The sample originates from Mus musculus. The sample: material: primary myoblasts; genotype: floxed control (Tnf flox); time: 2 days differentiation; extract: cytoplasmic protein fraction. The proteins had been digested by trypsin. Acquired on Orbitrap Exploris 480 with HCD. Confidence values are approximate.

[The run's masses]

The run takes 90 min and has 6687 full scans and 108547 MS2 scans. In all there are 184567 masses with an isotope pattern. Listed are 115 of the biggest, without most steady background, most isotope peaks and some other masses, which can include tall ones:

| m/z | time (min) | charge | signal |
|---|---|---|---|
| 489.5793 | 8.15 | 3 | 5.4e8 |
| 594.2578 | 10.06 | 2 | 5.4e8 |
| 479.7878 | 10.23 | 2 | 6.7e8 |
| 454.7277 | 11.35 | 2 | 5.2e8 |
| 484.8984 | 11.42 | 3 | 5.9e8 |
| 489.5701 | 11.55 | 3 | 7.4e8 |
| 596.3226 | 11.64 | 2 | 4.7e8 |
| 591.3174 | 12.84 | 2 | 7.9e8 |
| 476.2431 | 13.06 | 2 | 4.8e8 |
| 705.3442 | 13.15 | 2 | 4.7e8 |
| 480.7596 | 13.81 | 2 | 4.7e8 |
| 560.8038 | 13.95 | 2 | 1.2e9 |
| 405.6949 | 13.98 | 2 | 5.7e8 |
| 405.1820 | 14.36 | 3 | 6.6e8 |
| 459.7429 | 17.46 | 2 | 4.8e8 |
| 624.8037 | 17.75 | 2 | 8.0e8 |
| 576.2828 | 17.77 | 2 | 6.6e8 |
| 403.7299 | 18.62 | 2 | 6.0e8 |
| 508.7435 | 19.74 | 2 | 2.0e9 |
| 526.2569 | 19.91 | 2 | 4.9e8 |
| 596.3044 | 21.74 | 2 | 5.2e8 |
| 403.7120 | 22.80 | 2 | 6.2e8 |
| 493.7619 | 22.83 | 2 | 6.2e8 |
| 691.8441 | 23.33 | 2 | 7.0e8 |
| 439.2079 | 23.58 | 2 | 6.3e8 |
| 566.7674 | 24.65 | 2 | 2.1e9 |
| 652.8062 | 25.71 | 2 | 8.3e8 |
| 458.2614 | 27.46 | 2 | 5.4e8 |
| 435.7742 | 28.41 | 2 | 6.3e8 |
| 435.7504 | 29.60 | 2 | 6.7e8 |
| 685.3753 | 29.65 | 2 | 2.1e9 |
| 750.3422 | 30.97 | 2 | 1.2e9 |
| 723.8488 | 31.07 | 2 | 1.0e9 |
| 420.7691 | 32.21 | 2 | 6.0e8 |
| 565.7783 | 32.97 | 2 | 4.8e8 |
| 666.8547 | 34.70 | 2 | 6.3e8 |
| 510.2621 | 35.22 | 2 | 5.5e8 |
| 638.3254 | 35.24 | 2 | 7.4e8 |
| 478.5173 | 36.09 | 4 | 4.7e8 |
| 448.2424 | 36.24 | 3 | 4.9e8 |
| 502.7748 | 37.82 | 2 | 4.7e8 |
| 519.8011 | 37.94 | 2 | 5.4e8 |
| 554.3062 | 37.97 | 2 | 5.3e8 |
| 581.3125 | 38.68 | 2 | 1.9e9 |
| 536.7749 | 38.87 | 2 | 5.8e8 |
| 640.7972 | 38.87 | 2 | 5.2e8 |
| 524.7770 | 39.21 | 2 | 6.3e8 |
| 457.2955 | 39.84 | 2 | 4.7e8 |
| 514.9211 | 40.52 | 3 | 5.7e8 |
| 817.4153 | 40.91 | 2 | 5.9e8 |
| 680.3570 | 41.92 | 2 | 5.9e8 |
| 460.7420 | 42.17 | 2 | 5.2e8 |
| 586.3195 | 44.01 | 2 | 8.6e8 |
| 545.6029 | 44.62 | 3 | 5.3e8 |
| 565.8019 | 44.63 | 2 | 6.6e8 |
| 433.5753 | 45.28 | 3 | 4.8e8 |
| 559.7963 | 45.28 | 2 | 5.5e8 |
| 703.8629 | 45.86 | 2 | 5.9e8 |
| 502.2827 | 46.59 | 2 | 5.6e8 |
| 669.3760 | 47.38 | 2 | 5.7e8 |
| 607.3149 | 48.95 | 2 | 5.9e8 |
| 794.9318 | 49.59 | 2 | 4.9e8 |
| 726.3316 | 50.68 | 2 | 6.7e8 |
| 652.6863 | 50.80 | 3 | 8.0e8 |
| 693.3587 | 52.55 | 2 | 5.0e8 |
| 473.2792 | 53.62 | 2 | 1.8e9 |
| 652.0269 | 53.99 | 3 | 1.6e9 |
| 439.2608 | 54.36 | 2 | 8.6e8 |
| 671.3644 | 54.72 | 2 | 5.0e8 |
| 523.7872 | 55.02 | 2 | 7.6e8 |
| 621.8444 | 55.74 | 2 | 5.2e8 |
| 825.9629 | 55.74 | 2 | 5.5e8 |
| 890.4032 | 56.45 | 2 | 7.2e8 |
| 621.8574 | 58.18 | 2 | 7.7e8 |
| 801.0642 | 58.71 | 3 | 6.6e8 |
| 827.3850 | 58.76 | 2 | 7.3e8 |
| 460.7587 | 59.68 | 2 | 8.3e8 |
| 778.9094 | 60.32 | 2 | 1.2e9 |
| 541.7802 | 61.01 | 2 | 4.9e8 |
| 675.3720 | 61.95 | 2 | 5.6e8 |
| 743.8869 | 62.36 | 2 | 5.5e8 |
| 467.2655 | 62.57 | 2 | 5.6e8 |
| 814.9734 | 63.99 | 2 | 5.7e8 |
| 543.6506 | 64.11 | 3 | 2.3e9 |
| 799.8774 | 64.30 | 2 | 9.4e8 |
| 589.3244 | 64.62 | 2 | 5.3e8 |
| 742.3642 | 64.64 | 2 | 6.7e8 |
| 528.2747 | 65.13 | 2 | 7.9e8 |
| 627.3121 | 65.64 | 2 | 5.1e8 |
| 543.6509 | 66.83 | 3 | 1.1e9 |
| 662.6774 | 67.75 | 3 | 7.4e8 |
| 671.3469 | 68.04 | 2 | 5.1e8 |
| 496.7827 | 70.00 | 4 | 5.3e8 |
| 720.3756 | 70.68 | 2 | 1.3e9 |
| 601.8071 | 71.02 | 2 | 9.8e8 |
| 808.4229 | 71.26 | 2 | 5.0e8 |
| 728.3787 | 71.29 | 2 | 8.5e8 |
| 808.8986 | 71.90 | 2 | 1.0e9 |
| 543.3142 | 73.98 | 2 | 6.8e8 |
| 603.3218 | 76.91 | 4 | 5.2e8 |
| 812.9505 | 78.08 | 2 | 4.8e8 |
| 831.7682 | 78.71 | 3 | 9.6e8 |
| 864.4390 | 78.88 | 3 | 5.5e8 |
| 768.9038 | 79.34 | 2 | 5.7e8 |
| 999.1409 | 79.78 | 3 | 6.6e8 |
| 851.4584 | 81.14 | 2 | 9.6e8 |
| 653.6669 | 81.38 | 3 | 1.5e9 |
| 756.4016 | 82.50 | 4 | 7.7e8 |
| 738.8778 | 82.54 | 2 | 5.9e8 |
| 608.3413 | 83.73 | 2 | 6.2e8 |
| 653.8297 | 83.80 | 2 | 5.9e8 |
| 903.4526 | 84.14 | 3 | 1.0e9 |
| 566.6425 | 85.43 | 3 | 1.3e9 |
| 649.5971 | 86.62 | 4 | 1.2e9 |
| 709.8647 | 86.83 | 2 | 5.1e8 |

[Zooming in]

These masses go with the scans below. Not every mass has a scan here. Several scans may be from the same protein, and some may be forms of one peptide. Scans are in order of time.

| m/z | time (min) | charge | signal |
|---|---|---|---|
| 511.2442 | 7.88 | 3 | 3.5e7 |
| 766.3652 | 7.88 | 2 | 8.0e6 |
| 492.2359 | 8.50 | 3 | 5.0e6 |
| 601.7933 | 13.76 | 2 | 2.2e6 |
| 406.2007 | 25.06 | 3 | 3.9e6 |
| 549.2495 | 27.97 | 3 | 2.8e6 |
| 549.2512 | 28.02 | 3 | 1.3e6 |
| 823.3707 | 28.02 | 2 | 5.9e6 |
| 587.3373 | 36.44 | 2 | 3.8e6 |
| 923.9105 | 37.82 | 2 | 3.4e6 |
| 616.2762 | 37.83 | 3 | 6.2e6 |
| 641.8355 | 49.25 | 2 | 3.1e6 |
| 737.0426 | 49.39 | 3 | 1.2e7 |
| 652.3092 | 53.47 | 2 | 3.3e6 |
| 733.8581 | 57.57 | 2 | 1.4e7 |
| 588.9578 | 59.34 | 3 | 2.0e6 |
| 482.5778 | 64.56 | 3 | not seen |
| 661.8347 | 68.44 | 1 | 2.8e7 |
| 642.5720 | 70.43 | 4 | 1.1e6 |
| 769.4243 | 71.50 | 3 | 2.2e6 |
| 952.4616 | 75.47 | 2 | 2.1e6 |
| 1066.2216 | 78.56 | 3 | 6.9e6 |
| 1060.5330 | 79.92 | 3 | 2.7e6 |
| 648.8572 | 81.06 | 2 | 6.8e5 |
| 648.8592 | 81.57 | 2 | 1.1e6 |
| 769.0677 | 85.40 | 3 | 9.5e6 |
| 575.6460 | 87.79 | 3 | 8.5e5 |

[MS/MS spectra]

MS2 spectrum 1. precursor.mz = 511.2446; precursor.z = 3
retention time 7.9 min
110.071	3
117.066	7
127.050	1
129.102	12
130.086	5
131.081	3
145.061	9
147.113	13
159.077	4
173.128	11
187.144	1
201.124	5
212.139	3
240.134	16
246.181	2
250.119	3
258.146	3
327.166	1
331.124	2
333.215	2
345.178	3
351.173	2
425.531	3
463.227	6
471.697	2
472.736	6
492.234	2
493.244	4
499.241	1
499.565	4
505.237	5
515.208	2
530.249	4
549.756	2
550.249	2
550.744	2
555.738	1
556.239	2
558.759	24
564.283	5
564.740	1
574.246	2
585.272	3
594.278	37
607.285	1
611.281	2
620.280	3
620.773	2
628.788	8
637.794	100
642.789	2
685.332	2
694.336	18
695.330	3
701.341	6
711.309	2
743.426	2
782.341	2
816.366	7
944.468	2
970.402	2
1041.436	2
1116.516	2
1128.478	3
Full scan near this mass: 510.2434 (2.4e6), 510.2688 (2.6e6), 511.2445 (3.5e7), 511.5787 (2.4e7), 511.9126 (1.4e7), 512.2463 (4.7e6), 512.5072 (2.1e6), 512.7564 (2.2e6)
Rank 1: GSLSAGDKDHAC(cam)SVK
Estimated confidence: 99%
From: Prostacyclin synthase (Ptgis, O35074)
Ions assigned: 110.07 imm(H), 117.07 a2, 127.05 b2-H2O, 129.10 y1-H2O, 130.09 y1-NH3, 131.08 internal-SA-CO, 145.06 b2, 147.11 y1, 159.08 internal-SA, 173.13 internal-SL-CO, 201.12 internal-SL, 240.13 b3-H2O, 246.18 y2, 258.15 b3, 327.17 b4-H2O, 331.12 internal-SAGD, 333.22 y3, 345.18 b4, 351.17 y6^2, 425.53 y12^3, 463.23 y13^3, 472.74 y8^2, 492.23 y14^3, 493.24 y4, 505.24 parent-H2O^3, 530.25 y9^2, 549.76 y10-H2O^2, 550.25 y10-NH3^2, 558.76 y10^2, 564.28 y5, 585.27 y11-H2O^2, 594.28 y11^2, 628.79 y12-H2O^2, 637.79 y12^2, 685.33 y13-H2O^2, 694.34 y13^2, 701.34 y6, 816.37 y7, 944.47 y8, 1116.52 y10

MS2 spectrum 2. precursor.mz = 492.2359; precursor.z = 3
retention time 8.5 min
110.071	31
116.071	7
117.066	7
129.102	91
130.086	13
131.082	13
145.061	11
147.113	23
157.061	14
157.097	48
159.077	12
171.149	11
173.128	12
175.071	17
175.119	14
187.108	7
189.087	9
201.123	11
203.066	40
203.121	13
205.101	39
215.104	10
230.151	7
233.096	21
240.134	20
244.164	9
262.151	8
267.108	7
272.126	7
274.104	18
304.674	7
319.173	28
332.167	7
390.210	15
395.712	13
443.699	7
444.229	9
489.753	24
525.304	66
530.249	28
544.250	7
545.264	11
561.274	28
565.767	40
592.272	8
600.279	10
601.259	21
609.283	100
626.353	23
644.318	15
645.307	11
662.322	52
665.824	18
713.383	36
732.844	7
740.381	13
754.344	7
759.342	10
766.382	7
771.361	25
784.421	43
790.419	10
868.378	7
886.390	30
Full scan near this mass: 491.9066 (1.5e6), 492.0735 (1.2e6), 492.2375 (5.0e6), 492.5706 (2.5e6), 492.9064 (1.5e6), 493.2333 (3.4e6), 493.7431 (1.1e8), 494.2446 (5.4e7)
Compared with scan 1, the neutral mass is about 57.03 Da lighter. Recurring here: that scan's b2 and y1. Moved by the same mass, divided by the ion's charge: scan 1's y6 to 644.32, y7 to 759.34, y10^2 to 530.25, y11^2 to 565.77, y12^2 to 609.28.
Rank 1: GSLSAGDKDHACSVK
Estimated confidence: 99%
From: Prostacyclin synthase (Ptgis, O35074)
Ions assigned: 110.07 imm(H), 117.07 a2, 129.10 y1-H2O, 130.09 y1-NH3, 145.06 b2, 147.11 y1, 230.15 a3, 240.13 b3-H2O, 530.25 y10^2, 565.77 y11^2, 600.28 y12-H2O^2, 609.28 y12^2, 644.32 y6, 665.82 y13^2, 759.34 y7

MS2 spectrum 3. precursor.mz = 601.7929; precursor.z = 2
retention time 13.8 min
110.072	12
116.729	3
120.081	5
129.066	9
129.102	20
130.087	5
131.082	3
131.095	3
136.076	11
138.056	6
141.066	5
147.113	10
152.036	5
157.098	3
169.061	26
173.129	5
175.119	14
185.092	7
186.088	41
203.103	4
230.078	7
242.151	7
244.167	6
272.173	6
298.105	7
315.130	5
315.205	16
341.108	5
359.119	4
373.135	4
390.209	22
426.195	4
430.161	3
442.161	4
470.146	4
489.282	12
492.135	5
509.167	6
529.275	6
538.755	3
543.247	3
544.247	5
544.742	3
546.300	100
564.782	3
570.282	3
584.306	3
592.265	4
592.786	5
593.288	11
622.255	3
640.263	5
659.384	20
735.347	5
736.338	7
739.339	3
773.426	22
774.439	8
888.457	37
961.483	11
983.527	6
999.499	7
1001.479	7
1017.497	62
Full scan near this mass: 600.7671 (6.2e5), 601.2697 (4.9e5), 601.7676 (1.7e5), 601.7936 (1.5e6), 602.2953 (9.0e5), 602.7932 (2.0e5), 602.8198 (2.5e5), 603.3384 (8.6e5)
Rank 1: GQEDNIGVNTR
Estimated confidence: 99%
From: TRPM8 channel-associated factor 2 (Tcaf2, Q921K8)
Ions assigned: 129.10 internal-GV-CO, 157.10 internal-GV, 169.06 b2-NH3, 175.12 y1, 186.09 b2, 230.08 internal-DN, 298.11 b3-NH3, 315.13 b3, 341.11 internal-EDN-H2O, 359.12 internal-EDN, 373.14 internal-QED, 390.21 y3, 430.16 b4, 489.28 y4, 529.28 y5-NH3, 546.30 y5, 592.79 parent-H2O^2, 640.26 b6-NH3, 659.38 y6, 773.43 y7, 888.46 y8, 1017.50 y9

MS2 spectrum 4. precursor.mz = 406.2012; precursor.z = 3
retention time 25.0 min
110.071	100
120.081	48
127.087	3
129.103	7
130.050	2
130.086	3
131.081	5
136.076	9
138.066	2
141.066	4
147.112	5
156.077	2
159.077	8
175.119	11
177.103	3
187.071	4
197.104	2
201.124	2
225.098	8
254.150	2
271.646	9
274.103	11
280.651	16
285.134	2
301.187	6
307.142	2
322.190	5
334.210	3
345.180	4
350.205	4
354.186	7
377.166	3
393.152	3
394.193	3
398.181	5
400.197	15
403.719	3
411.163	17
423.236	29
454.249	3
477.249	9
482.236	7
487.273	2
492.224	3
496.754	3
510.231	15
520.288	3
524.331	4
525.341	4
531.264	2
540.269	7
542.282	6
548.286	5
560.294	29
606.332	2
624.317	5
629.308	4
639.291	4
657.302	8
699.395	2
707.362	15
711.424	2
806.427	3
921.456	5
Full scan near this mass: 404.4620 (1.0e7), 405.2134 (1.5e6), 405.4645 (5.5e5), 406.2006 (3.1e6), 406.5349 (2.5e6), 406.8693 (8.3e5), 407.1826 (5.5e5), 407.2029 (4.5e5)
Rank 1: HSADVFHTFR
Estimated confidence: 99%
From: Prostacyclin synthase (Ptgis, O35074)
Ions assigned: 110.07 imm(H), 120.08 imm(F), 131.08 internal-SA-CO, 141.07 internal-SA-H2O, 159.08 internal-SA, 175.12 y1, 187.07 internal-AD, 197.10 a2, 225.10 b2, 271.65 y4-H2O^2, 274.10 internal-SAD, 280.65 y4^2, 285.13 internal-FH, 322.19 y2, 345.18 y5-H2O^2, 354.19 y5^2, 393.15 b4-H2O, 400.20 parent-H2O^3, 403.72 y6^2, 411.16 b4, 423.24 y3, 482.24 a5, 492.22 b5-H2O, 496.75 y8^2, 510.23 b5, 531.26 y9-H2O^2, 540.27 y9^2, 542.28 y4-H2O, 560.29 y4, 629.31 a6, 639.29 b6-H2O, 657.30 b6, 707.36 y5, 806.43 y6, 921.46 y7

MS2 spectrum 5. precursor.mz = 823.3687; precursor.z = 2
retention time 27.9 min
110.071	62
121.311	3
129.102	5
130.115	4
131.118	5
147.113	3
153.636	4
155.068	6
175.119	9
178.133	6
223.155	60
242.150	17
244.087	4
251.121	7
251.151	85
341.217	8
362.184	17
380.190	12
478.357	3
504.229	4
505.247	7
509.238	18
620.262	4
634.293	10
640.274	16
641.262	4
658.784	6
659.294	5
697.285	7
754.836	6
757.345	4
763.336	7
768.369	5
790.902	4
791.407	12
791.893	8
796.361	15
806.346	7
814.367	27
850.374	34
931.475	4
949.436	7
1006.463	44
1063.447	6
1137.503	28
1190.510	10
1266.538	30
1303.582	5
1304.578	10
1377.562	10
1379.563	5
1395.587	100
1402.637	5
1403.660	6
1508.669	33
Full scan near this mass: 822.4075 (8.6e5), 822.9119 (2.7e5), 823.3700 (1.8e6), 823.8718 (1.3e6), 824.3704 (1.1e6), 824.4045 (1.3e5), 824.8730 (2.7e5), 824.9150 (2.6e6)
Rank 1: HLEEMGVSEEMQAR
Estimated confidence: 99%
From: Prostacyclin synthase (Ptgis, O35074)
Ions assigned: 110.07 imm(H), 175.12 y1, 223.16 a2, 251.15 b2, 362.18 b3-H2O, 380.19 b3, 505.25 y4, 509.24 b4, 634.29 y5, 640.27 b5, 697.29 b6, 754.84 y13^2, 763.34 y6, 768.37 a7, 796.36 b7, 814.37 parent-H2O^2, 850.37 y7, 949.44 y8, 1006.46 y9, 1137.50 y10, 1266.54 y11, 1377.56 y12-H2O, 1395.59 y12, 1508.67 y13

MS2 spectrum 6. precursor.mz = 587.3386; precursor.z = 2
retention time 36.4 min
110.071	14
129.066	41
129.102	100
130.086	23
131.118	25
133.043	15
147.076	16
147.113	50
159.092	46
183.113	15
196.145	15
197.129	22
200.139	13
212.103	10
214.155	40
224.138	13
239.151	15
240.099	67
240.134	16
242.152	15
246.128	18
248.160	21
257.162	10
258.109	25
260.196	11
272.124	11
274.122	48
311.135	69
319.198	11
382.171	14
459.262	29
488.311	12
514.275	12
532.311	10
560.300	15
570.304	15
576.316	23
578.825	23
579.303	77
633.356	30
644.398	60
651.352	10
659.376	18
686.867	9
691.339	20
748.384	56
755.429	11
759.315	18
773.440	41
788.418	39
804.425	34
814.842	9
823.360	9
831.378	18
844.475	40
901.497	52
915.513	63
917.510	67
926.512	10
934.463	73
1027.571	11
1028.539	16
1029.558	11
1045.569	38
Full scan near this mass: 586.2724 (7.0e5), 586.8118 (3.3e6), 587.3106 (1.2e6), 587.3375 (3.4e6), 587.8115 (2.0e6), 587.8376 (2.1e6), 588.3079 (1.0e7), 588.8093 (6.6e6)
Rank 1: KQILDWAATK
Estimated confidence: 99%
From: Endoglin (Eng, Q63961)
Ions assigned: 129.10 y1-H2O, 130.09 y1-NH3, 147.11 y1, 159.09 imm(W), 239.15 b2-H2O, 240.13 b2-NH3, 248.16 y2, 257.16 b2, 319.20 y3, 459.26 y8^2, 514.28 b9^2, 576.32 y5, 578.83 parent-NH3^2, 691.34 y6, 804.43 y7, 917.51 y8, 926.51 b8, 1027.57 b9, 1028.54 y9-NH3, 1045.57 y9
Likely co-fragmented peptide: LC(cam)IEVTPQSK [z=2] - 274.12 b2, 560.30 y5, 659.38 y6, 788.42 y7, 901.50 y8

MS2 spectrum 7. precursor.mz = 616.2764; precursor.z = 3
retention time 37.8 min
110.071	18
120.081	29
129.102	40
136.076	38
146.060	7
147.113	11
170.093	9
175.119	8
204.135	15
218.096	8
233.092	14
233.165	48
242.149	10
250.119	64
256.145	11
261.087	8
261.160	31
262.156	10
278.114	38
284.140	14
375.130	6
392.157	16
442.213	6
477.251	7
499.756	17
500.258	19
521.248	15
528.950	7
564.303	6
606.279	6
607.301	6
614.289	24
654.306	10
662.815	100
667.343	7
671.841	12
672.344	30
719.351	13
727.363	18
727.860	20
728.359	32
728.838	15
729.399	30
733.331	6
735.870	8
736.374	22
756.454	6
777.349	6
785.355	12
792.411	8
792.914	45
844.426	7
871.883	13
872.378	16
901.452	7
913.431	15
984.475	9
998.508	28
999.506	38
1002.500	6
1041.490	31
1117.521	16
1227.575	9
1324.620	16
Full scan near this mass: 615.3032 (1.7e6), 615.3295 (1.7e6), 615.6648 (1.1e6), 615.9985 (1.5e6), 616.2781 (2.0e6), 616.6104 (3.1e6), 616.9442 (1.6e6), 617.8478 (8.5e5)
Rank 1: NYNMPWGAGHNQC(cam)LGK
Estimated confidence: 99%
From: Prostacyclin synthase (Ptgis, O35074)
Ions assigned: 110.07 imm(H), 129.10 y1-H2O, 136.08 imm(Y), 147.11 y1, 204.14 y2, 250.12 a2, 256.15 internal-PW-CO, 261.09 b2-NH3, 278.11 b2, 284.14 internal-PW, 375.13 b3-NH3, 392.16 b3, 477.25 y4, 521.25 y10^2, 606.28 internal-PWGAGH, 614.29 y11^2, 654.31 y12-NH3^2, 662.82 y12^2, 719.35 y6, 785.36 y14^2, 913.43 y8, 984.48 y9, 1041.49 y10, 1227.58 y11, 1324.62 y12

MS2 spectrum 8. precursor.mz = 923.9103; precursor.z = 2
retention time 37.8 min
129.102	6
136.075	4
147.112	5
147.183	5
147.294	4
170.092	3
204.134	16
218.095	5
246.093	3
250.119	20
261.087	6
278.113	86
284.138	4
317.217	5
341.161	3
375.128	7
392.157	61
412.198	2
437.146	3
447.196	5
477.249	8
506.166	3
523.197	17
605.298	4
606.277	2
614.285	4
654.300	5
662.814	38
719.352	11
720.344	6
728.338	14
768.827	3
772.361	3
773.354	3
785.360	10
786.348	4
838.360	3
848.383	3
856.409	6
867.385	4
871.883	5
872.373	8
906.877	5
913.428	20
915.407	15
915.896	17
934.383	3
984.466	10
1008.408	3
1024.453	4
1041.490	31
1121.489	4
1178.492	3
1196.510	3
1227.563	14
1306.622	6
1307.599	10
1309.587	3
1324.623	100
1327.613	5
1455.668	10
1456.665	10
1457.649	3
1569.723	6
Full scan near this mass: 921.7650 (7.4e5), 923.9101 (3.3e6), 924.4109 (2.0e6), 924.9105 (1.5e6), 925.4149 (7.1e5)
Same neutral mass as scan 7, at another charge and at about the same time. Recurring here: scan 7's y8, y9, y10, y11, y11^2, y12, y12^2 and y14^2.
Rank 1: NYNMPWGAGHNQC(cam)LGK
Estimated confidence: 99%
From: Prostacyclin synthase (Ptgis, O35074)
Ions assigned: 129.10 y1-H2O, 136.08 imm(Y), 147.11 y1, 204.13 y2, 218.10 internal-NM-CO, 246.09 internal-NM, 250.12 a2, 261.09 b2-NH3, 278.11 b2, 284.14 internal-PW, 317.22 y3, 341.16 internal-PWG, 375.13 b3-NH3, 392.16 b3, 412.20 internal-PWGA, 477.25 y4, 506.17 b4-NH3, 523.20 b4, 605.30 y5, 606.28 internal-PWGAGH, 614.29 y11^2, 654.30 y12-NH3^2, 662.81 y12^2, 719.35 y6, 728.34 y13^2, 785.36 y14^2, 856.41 y7, 913.43 y8, 915.41 parent-NH3^2, 934.38 b8, 984.47 y9, 1024.45 y10-NH3, 1041.49 y10, 1227.56 y11, 1307.60 y12-NH3, 1324.62 y12, 1455.67 y13, 1456.67 y13+i, 1569.72 y14

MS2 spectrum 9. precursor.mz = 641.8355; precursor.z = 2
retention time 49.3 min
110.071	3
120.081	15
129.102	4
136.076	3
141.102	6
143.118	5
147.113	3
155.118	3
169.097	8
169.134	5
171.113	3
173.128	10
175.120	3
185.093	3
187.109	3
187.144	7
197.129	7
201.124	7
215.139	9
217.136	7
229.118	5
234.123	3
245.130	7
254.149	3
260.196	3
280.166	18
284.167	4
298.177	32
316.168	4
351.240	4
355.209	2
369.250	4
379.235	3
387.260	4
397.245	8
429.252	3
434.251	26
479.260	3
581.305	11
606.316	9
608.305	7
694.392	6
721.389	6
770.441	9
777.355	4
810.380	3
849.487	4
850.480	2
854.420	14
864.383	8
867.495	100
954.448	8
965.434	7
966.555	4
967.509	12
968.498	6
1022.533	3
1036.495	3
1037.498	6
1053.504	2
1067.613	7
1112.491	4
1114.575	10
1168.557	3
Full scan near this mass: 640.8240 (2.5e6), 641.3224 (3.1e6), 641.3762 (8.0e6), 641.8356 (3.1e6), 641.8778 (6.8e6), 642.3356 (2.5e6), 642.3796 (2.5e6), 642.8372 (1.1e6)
Rank 1: APFLC(cam)LPEAHK
Estimated confidence: 99%
From: Endoglin (Eng, Q63961)
Ions assigned: 110.07 imm(H), 120.08 imm(F), 129.10 y1-H2O, 141.10 a2, 147.11 y1, 169.10 b2, 316.17 b3, 355.21 y3, 429.25 b4, 581.31 y5, 606.32 y10^2, 694.39 y6, 854.42 y7, 967.51 y8, 1114.58 y9

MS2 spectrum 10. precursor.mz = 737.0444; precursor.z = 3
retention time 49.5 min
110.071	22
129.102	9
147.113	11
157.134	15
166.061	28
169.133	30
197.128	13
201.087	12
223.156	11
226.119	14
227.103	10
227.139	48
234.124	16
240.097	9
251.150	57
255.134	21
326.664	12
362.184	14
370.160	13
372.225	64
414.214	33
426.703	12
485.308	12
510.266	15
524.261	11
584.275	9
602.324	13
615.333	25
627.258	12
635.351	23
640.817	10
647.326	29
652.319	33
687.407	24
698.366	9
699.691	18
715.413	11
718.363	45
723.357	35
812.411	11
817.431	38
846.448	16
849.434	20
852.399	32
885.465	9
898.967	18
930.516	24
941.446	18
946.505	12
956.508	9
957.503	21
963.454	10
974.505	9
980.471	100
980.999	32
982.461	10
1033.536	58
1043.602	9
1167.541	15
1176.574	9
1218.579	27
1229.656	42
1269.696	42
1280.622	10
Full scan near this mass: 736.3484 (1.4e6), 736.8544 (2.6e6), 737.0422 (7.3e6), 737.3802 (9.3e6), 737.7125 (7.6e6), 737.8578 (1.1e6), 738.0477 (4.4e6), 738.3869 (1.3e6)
Rank 1: HTVWQAEQPVSQMTTLPQK
Estimated confidence: 99%
From: Prostacyclin synthase (Ptgis, O35074)
Ions assigned: 110.07 imm(H), 129.10 y1-H2O, 147.11 y1, 326.66 b5^2, 362.18 b6^2, 372.23 y3, 426.70 b7^2, 485.31 y4, 524.26 b4, 615.33 y11^2, 652.32 b5, 687.41 y6, 723.36 b6, 852.40 b7, 946.51 y8, 1033.54 y9, 1176.57 b10, 1229.66 y11
Likely co-fragmented peptide: IHYVGQNEPELLVAHAYTR [z=3] - 251.15 b2, 414.21 b3, 510.27 y4, 647.33 y5, 698.37 b6, 718.36 y6, 812.41 b7, 817.43 y7, 930.52 y8, 941.45 b8, 1043.60 y9, 1167.54 b10, 1269.70 y11, 1280.62 b11

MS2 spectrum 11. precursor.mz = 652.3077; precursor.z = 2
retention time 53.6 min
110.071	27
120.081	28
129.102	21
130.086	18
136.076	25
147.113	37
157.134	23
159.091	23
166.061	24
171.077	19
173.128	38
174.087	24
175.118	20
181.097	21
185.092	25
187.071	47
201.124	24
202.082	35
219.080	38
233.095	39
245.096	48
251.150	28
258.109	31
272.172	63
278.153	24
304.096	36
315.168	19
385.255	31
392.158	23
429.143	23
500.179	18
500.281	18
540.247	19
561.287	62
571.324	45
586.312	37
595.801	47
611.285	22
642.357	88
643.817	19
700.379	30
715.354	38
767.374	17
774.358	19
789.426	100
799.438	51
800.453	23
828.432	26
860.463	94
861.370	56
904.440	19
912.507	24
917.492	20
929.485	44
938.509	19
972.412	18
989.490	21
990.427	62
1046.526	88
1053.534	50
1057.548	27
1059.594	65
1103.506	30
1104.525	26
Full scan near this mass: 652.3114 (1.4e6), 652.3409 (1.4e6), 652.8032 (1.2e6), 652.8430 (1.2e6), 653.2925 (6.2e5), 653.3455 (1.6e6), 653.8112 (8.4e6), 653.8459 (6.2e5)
Rank 1: DMGATLEWQPR
Estimated confidence: 99%
From: Endoglin (Eng, Q63961)
Ions assigned: 159.09 imm(W), 175.12 y1, 219.08 a2, 272.17 y2, 304.10 b3, 586.31 y4, 715.35 y5, 828.43 y6, 929.49 y7, 1057.55 y9

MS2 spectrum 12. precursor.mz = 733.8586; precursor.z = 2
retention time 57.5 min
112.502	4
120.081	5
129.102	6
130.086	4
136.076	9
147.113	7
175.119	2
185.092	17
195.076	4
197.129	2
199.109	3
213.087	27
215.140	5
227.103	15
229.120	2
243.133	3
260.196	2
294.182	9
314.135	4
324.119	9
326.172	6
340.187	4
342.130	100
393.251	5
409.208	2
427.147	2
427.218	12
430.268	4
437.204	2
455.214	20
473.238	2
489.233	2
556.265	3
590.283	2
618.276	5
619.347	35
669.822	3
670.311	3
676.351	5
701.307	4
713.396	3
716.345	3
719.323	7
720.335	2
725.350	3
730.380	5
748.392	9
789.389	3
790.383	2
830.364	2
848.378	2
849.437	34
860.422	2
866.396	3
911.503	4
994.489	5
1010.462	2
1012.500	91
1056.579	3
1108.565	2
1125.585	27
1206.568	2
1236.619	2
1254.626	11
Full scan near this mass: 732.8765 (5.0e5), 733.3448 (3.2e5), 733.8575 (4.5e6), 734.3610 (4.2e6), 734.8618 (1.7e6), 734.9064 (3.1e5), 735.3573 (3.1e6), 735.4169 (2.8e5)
Rank 1: DPEIYTEPEVFK
Estimated confidence: 99%
From: Prostacyclin synthase (Ptgis, O35074)
Ions assigned: 120.08 imm(F), 129.10 y1-H2O, 130.09 y1-NH3, 136.08 imm(Y), 147.11 y1, 185.09 a2, 195.08 b2-H2O, 199.11 internal-PE-CO, 213.09 b2, 215.14 internal-EI-CO, 227.10 internal-PE, 229.12 internal-EV, 243.13 internal-EI, 294.18 y2, 314.14 a3, 324.12 b3-H2O, 326.17 internal-PEV, 340.19 internal-PEI, 342.13 b3, 393.25 y3, 427.22 a4, 437.20 b4-H2O, 455.21 b4, 473.24 internal-PEVF, 590.28 a5, 618.28 b5, 619.35 y5, 719.32 b6, 725.35 parent-NH3^2, 730.38 y6-H2O, 748.39 y6, 830.36 b7-H2O, 849.44 y7, 994.49 y8-H2O, 1012.50 y8, 1108.57 y9-NH3, 1125.59 y9, 1236.62 y10-H2O, 1254.63 y10

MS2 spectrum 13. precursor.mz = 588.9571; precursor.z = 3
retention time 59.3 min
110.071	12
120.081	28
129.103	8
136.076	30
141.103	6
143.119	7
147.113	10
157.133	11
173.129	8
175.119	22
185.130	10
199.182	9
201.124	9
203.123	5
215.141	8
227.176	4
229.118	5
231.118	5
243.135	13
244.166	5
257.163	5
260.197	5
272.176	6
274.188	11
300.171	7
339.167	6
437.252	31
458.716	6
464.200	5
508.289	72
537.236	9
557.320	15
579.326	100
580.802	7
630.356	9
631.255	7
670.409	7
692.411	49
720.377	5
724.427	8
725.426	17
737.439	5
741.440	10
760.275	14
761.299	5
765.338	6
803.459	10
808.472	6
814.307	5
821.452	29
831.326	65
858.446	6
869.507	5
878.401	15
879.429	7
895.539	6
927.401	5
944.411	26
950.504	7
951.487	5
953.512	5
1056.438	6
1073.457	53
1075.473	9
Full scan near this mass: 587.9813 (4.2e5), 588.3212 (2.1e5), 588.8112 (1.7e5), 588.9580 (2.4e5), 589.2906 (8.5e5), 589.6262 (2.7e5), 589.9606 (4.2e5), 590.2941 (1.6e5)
Rank 1: NSYHEEALELAAYVR
Estimated confidence: 99%
From: Conserved oligomeric Golgi complex subunit 8 (Cog8, Q9JJA2)
Ions assigned: 110.07 imm(H), 136.08 imm(Y), 157.13 internal-AL-CO, 175.12 y1, 185.13 internal-AL, 215.14 internal-LE-CO, 243.14 internal-LE, 257.16 y2-NH3, 274.19 y2, 437.25 y3, 464.20 b8-NH3^2, 508.29 y4, 537.24 b9^2, 579.33 y5, 692.41 y6, 814.31 b7-NH3, 821.45 y7, 831.33 b7, 944.41 b8, 1056.44 b9-NH3, 1073.46 b9

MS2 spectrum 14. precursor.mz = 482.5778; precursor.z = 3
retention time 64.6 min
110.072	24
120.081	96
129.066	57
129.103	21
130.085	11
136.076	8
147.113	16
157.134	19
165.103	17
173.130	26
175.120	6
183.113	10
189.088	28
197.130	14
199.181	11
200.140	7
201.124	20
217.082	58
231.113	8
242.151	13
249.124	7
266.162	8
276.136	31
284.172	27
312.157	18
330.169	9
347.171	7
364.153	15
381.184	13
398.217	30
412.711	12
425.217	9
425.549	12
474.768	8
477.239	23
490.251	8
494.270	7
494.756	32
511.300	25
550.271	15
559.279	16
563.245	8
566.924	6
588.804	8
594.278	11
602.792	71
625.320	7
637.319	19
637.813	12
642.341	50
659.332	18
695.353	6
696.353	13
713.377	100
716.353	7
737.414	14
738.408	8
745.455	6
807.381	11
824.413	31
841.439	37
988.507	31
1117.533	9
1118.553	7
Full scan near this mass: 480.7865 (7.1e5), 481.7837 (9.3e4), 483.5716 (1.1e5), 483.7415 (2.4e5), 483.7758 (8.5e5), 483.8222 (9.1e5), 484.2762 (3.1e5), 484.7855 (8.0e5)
Rank 1: GALSEFQAMLNHK
Estimated confidence: 99%
From: TRPM8 channel-associated factor 2 (Tcaf2, Q921K8)
Ions assigned: 110.07 imm(H), 120.08 imm(F), 129.07 b2, 129.10 y1-H2O, 130.09 y1-NH3, 147.11 y1, 173.13 internal-LS-CO, 183.11 internal-LS-H2O, 189.09 internal-SE-CO, 201.12 internal-LS, 217.08 internal-SE, 242.15 b3, 266.16 y2-H2O, 276.14 internal-FQ, 284.17 y2, 312.16 internal-LSE-H2O, 330.17 internal-LSE, 347.17 internal-FQA, 364.15 internal-SEF, 398.22 y3, 412.71 y7-NH3^2, 477.24 internal-LSEF, 494.27 y4-NH3, 494.76 y8^2, 511.30 y4, 550.27 y9-H2O^2, 559.28 y9^2, 594.28 y10-NH3^2, 602.79 y10^2, 625.32 y5-NH3, 642.34 y5, 659.33 y11^2, 696.35 y6-NH3, 713.38 y6, 824.41 y7-NH3, 841.44 y7, 988.51 y8

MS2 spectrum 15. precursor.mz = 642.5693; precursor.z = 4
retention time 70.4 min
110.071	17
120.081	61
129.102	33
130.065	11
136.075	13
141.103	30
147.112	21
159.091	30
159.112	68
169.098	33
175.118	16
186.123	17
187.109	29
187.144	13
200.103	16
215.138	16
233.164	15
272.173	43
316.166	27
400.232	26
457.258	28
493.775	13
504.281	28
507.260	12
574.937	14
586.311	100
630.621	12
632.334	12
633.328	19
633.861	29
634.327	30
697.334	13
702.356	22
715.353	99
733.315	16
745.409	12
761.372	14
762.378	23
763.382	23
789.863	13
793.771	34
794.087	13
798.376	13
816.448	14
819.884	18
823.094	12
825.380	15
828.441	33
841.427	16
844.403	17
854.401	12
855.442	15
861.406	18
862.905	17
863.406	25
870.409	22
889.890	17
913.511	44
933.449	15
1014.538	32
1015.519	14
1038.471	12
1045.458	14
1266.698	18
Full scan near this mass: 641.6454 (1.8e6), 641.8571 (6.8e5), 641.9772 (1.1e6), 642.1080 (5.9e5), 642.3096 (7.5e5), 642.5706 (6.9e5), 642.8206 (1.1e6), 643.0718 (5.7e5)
Relative to scan 11, this peptide measures about 1263.65 Da heavier. The peaks in common include scan 11's y1, y2, y4, y5 and y6.
Rank 1: APFLC(cam)LPEAHKDMGATLEWQPR
Estimated confidence: 90%
From: Endoglin (Eng, Q63961)
Ions assigned: 110.07 imm(H), 120.08 imm(F), 141.10 a2, 159.09 imm(W), 169.10 b2, 175.12 y1, 187.14 internal-TL-CO, 215.14 internal-TL, 272.17 y2, 316.17 b3, 400.23 y3, 586.31 y4, 697.33 y5-H2O, 702.36 b6, 715.35 y5, 798.38 b21^3, 819.88 b15^2, 828.44 y6, 861.41 b16-H2O^2, 870.41 b16^2, 933.45 y16^2

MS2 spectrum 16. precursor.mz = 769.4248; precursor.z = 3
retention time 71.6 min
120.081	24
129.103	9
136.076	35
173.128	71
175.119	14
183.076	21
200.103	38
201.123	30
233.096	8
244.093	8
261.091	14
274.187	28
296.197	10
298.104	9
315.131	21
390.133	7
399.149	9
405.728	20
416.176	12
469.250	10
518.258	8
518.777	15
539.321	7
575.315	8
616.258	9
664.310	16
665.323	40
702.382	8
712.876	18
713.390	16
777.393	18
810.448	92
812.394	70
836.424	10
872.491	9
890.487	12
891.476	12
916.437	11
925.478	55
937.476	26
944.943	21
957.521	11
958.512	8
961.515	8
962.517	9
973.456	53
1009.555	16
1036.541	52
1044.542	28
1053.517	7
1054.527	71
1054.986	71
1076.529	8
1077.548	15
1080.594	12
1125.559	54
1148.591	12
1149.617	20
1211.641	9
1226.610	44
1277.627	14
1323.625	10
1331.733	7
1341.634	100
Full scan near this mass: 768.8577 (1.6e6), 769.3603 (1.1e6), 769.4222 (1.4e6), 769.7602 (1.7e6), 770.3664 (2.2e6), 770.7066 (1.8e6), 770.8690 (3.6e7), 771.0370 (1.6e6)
Rank 1: VTAHVVSNEVIISFPSGSPPLR
Estimated confidence: 90%
From: Endoglin (Eng, Q63961)
Ions assigned: 120.08 imm(F), 173.13 a2, 175.12 y1, 201.12 b2, 405.73 y8^2, 469.25 b9^2, 518.78 b10^2, 575.32 b11^2, 713.39 y7, 810.45 y8, 891.48 y17-NH3^2, 937.48 b9, 957.52 y9, 961.52 b19^2, 1009.56 y19-NH3^2, 1036.54 b10, 1044.54 y10, 1149.62 b11, 1331.73 b13-H2O

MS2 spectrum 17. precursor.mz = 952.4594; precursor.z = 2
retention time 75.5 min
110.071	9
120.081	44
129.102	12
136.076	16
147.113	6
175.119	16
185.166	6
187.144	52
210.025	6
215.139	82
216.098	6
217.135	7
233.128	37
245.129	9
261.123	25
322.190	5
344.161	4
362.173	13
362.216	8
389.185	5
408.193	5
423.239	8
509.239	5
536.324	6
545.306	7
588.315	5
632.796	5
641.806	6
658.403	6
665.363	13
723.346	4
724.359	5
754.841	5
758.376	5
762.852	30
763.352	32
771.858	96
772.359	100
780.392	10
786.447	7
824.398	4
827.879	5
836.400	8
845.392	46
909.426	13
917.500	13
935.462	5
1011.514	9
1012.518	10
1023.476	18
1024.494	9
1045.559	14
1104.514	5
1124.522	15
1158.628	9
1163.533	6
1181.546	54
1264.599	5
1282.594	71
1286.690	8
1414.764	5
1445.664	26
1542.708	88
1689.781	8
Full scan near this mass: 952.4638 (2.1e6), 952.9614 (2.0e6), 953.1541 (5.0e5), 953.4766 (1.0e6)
Rank 1: TLFPYTGTNEDELTFR
Estimated confidence: 99%
From: CD2-associated protein (Cd2ap, Q9JLQ0)
Ions assigned: 120.08 imm(F), 136.08 imm(Y), 175.12 y1, 187.14 a2, 215.14 b2, 217.14 internal-FP-CO, 233.13 internal-PY-CO, 245.13 internal-FP, 261.12 internal-PY, 322.19 y2, 344.16 internal-PYT-H2O, 362.17 internal-PYT, 408.19 internal-FPY, 423.24 y3, 509.24 internal-FPYT, 536.32 y4, 632.80 y11-H2O^2, 641.81 y11^2, 665.36 y5, 762.85 y13-H2O^2, 763.35 y13-H2O^2+i, 771.86 y13^2, 772.36 y13^2+i, 780.39 b7, 845.39 y14^2, 909.43 y7, 1023.48 y8, 1124.52 b10, 1163.53 y10-H2O, 1181.55 y10, 1282.59 y11, 1445.66 y12, 1542.71 y13, 1689.78 y14
Likely co-fragmented peptide: SAGGQLNSSGPSASQLQQLQMQLQLER [z=3] - 216.10 b3, 545.31 y4, 786.45 y6, 1158.63 y9, 1286.69 y10

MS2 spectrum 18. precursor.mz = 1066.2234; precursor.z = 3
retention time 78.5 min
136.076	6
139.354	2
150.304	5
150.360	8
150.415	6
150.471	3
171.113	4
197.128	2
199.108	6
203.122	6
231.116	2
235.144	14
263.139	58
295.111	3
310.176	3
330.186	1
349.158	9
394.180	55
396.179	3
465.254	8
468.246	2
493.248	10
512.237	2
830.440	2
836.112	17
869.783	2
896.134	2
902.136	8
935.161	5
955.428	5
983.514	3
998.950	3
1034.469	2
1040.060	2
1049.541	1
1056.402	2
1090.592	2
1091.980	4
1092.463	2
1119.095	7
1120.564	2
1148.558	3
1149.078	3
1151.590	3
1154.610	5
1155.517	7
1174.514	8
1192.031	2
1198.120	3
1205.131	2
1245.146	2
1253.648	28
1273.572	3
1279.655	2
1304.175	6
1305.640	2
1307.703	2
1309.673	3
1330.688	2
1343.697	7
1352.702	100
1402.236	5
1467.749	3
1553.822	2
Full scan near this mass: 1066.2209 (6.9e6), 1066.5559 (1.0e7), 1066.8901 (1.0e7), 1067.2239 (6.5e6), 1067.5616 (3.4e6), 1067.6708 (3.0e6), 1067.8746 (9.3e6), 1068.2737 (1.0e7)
Rank 1: VYMVPTPTAGTLSC(cam)NLALRPSTLSQEVYK
Estimated confidence: 99%
From: Endoglin (Eng, Q63961)
Ions assigned: 136.08 imm(Y), 171.11 internal-PT-CO, 197.13 internal-VP, 199.11 internal-PT, 203.12 internal-MV-CO, 231.12 internal-MV, 235.14 a2, 263.14 b2, 295.11 internal-YM, 310.18 y2, 394.18 b3, 465.25 a4, 468.25 internal-PTPTA, 493.25 b4, 935.16 y26^3, 983.51 y17^2, 1040.06 y18^2, 1090.59 y19^2, 1119.10 y20^2, 1151.59 y10, 1154.61 y21^2, 1205.13 y22^2, 1245.15 y23-NH3^2, 1253.65 y23^2, 1304.18 y24^2, 1307.70 y11, 1343.70 y25-H2O^2, 1352.70 y25^2, 1402.24 y26^2, 1467.75 y27^2

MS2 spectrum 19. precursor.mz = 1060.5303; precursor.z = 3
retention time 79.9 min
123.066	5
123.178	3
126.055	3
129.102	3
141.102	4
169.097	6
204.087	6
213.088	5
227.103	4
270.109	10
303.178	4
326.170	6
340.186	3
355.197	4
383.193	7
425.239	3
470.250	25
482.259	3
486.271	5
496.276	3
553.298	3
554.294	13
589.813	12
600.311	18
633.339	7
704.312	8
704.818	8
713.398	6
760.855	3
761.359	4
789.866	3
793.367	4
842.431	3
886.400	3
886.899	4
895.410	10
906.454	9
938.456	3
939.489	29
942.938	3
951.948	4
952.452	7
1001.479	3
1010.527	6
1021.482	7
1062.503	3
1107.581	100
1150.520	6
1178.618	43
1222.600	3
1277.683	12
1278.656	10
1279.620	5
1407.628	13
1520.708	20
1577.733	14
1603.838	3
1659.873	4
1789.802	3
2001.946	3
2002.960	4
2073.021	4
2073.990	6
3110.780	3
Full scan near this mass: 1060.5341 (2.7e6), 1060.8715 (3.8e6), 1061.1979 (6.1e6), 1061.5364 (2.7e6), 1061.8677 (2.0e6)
Rank 1: RETVFC(cam)LDEQELGPDLVAPAPELPAEQR
Estimated confidence: 99%
From: Conserved oligomeric Golgi complex subunit 8 (Cog8, Q9JJA2)
Ions assigned: 141.10 internal-AP-CO, 169.10 internal-AP, 213.09 internal-PD, 227.10 internal-PE, 270.11 internal-GPD, 303.18 y2, 326.17 internal-PDL, 340.19 internal-PEL, 383.19 internal-LGPD, 425.24 internal-PDLV, 470.25 y8^2, 486.27 b4, 496.28 internal-PDLVA, 554.29 y10^2, 589.81 y11^2, 600.31 y5, 633.34 b5, 704.31 b11^2, 704.82 b11^2+i, 713.40 y6, 760.86 b12^2, 761.36 b12^2+i, 793.37 b6, 842.43 y7, 886.40 b15-H2O^2, 886.90 b15-NH3^2, 895.41 b15^2, 906.45 b7, 939.49 y8, 942.94 b16-H2O^2, 951.95 b16^2, 952.45 b16^2+i, 1001.48 b17^2, 1010.53 y9, 1021.48 b8, 1107.58 y10, 1150.52 b9, 1178.62 y11, 1277.68 y12, 1407.63 b11, 1520.71 b12, 1577.73 b13, 1659.87 y16, 1789.80 b15, 2001.95 b17, 2002.96 b17+i, 2073.02 b18

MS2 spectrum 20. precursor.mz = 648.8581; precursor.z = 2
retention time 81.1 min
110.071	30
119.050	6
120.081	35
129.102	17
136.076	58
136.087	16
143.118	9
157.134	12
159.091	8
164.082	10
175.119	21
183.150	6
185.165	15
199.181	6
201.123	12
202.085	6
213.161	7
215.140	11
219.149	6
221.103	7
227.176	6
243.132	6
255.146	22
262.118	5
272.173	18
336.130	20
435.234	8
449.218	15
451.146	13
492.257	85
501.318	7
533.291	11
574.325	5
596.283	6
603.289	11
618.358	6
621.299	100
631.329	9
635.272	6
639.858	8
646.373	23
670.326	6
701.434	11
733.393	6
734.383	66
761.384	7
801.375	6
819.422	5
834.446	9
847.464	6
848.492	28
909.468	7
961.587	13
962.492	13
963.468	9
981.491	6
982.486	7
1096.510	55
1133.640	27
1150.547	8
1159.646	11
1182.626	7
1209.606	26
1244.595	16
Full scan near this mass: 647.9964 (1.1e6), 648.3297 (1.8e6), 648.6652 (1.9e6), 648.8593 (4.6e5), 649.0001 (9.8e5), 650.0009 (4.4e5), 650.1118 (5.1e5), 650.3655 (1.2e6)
Rank 1: (+26)-HGDIFTVLVGGR
Estimated confidence: 85%
Next best: none of these (15%)
From: Prostacyclin synthase (Ptgis, O35074)
Ions assigned: 110.07 imm(H), 120.08 imm(F), 136.09 a1, 164.08 b1, 175.12 y1, 221.10 b2, 336.13 b3, 449.22 b4, 501.32 y5, 533.29 b10^2, 596.28 b5, 639.86 parent-H2O^2, 701.43 y7, 848.49 y8, 909.47 b8, 961.59 y9, 1133.64 y11

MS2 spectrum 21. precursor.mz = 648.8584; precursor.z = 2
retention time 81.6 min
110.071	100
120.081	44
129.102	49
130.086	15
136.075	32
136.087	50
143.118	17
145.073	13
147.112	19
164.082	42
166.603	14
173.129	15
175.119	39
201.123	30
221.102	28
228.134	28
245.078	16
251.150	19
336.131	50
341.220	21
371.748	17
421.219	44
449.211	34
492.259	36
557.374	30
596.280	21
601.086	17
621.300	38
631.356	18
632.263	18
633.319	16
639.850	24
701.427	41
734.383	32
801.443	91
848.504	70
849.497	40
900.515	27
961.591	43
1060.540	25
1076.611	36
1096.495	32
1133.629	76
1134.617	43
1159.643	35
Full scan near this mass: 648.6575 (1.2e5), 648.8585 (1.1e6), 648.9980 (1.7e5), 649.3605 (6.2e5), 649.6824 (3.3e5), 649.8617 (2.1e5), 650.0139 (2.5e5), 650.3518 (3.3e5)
The same precursor as scan 20 and at about the same time. Recurring here: that scan's b3, b4, b5, y1, y7, y8, y9 and y11.
Rank 1: (+26)-HGDIFTVLVGGR
Estimated confidence: 85%
Next best: none of these (15%)
From: Prostacyclin synthase (Ptgis, O35074)
Ions assigned: 110.07 imm(H), 120.08 imm(F), 136.09 a1, 164.08 b1, 173.13 internal-TV-CO, 175.12 y1, 201.12 internal-TV, 221.10 b2, 336.13 b3, 421.22 a4, 449.21 b4, 596.28 b5, 639.85 parent-H2O^2, 701.43 y7, 848.50 y8, 961.59 y9, 1076.61 y10, 1133.63 y11

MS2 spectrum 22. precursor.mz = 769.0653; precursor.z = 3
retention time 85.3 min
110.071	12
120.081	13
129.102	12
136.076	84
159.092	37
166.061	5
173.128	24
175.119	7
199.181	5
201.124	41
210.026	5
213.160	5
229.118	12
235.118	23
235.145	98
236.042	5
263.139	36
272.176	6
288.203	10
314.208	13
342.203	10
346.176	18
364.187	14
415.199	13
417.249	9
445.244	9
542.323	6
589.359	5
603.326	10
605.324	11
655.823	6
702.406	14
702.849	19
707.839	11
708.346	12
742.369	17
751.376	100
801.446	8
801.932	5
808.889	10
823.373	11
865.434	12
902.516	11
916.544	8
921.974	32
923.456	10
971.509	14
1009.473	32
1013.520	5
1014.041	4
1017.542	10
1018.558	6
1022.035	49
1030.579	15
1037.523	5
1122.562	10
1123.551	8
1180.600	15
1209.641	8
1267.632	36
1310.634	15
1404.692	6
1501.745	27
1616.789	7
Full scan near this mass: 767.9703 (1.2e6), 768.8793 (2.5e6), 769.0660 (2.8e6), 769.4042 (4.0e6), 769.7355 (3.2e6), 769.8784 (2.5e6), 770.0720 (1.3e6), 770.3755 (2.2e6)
Rank 1: YVTVLLDPHSYDTVVWELR
Estimated confidence: 99%
From: Prostacyclin synthase (Ptgis, O35074)
Ions assigned: 110.07 imm(H), 136.08 imm(Y), 159.09 imm(W), 173.13 internal-VT-CO, 175.12 y1, 201.12 internal-VT, 213.16 internal-VL, 229.12 internal-LD, 235.12 internal-PH, 235.15 a2, 263.14 b2, 288.20 y2, 314.21 internal-TVL, 342.20 internal-LLD, 346.18 b3-H2O, 364.19 b3, 415.20 internal-VWE, 417.25 y3, 445.24 b4-H2O, 603.33 y4, 702.85 y11^2, 742.37 y12-H2O^2, 751.38 y12^2, 808.89 y13^2, 865.43 y14^2, 902.52 y7, 921.97 y15^2, 971.51 y16^2, 1013.52 y17-NH3^2, 1017.54 y8, 1022.04 y17^2, 1180.60 y9, 1267.63 y10, 1404.69 y11, 1501.75 y12

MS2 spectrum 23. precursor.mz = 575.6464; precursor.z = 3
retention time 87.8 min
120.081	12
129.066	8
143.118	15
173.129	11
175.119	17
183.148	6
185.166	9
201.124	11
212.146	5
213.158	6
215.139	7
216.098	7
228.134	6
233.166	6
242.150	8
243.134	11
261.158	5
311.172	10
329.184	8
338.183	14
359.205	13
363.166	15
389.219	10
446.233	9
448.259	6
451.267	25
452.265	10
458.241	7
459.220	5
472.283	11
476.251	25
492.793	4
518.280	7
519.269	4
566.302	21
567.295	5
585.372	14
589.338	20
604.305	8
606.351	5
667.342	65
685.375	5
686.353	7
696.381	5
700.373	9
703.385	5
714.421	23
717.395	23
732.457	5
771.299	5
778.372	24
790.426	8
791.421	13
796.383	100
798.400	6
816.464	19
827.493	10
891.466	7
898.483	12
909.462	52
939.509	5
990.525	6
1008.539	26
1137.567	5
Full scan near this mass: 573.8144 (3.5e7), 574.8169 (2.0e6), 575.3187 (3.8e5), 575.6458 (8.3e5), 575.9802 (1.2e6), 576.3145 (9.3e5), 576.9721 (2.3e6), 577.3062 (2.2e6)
Rank 1: ISQFLQVLETDLYR
Estimated confidence: 99%
From: Conserved oligomeric Golgi complex subunit 8 (Cog8, Q9JJA2)
Ions assigned: 120.08 imm(F), 173.13 a2, 175.12 y1, 201.12 b2, 215.14 internal-LE-CO, 216.10 internal-SQ, 228.13 internal-QV, 242.15 internal-LQ, 243.13 internal-LE, 311.17 b3-H2O, 329.18 b3, 338.18 y2, 363.17 internal-SQF, 389.22 internal-QFL, 446.23 y7-H2O^2, 448.26 a4, 451.27 y3, 458.24 b4-H2O, 476.25 b4, 589.34 b5, 667.34 y5, 700.37 b6-NH3, 717.40 b6, 778.37 y6-H2O, 796.38 y6, 816.46 b7, 891.47 y7-H2O, 909.46 y7, 990.53 y8-H2O, 1008.54 y8

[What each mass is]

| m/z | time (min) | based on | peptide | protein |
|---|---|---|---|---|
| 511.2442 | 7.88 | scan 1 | GSLSAGDKDHAC(cam)SVK | Ptgis |
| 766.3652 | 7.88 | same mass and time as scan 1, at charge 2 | GSLSAGDKDHAC(cam)SVK | Ptgis |
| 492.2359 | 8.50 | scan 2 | GSLSAGDKDHACSVK | Ptgis |
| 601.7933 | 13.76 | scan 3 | GQEDNIGVNTR | Tcaf2 |
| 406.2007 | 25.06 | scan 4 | HSADVFHTFR | Ptgis |
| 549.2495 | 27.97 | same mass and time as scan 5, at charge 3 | HLEEMGVSEEMQAR | Ptgis |
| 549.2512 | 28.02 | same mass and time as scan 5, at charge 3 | HLEEMGVSEEMQAR | Ptgis |
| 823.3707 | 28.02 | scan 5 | HLEEMGVSEEMQAR | Ptgis |
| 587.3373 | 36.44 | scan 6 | KQILDWAATK | Eng |
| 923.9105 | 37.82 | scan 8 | NYNMPWGAGHNQC(cam)LGK | Ptgis |
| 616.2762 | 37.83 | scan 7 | NYNMPWGAGHNQC(cam)LGK | Ptgis |
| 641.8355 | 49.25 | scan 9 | APFLC(cam)LPEAHK | Eng |
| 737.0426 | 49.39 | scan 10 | HTVWQAEQPVSQMTTLPQK | Ptgis |
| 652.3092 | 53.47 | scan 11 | DMGATLEWQPR | Eng |
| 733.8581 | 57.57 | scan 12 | DPEIYTEPEVFK | Ptgis |
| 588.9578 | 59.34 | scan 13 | NSYHEEALELAAYVR | Cog8 |
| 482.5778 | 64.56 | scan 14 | GALSEFQAMLNHK | Tcaf2 |
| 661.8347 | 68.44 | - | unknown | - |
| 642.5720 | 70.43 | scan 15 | APFLC(cam)LPEAHKDMGATLEWQPR | Eng |
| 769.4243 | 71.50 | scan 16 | VTAHVVSNEVIISFPSGSPPLR | Eng |
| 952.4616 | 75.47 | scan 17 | TLFPYTGTNEDELTFR | Cd2ap |
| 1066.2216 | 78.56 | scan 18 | VYMVPTPTAGTLSC(cam)NLALRPSTLSQEVYK | Eng |
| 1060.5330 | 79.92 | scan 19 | RETVFC(cam)LDEQELGPDLVAPAPELPAEQR | Cog8 |
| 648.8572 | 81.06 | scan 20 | (+26)-HGDIFTVLVGGR | Ptgis |
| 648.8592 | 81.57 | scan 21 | (+26)-HGDIFTVLVGGR | Ptgis |
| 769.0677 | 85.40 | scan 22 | YVTVLLDPHSYDTVVWELR | Ptgis |
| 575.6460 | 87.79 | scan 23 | ISQFLQVLETDLYR | Cog8 |

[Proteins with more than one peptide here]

- Scans 1, 2, 4, 5, 7, 8, 10, 12, 20, 21 and 22: 8 peptides of Prostacyclin synthase (Ptgis, O35074). These scans cover residues 62-92, 200-209, 221-235, 263-276, 316-334, 395-406 and 430-445 of its 501 residues.
- Scans 3 and 14: 2 peptides of TRPM8 channel-associated factor 2 (Tcaf2, Q921K8). These scans cover residues 297-307 and 417-429 of its 919 residues.
- Scans 6, 9, 11, 15, 16 and 18: 6 peptides of Endoglin (Eng, Q63961). These scans cover residues 146-155, 180-201, 416-437 and 536-564 of its 653 residues.
- Scans 13, 19 and 23: 3 peptides of Conserved oligomeric Golgi complex subunit 8 (Cog8, Q9JJA2). These scans cover residues 174-188, 329-342 and 565-592 of its 640 residues.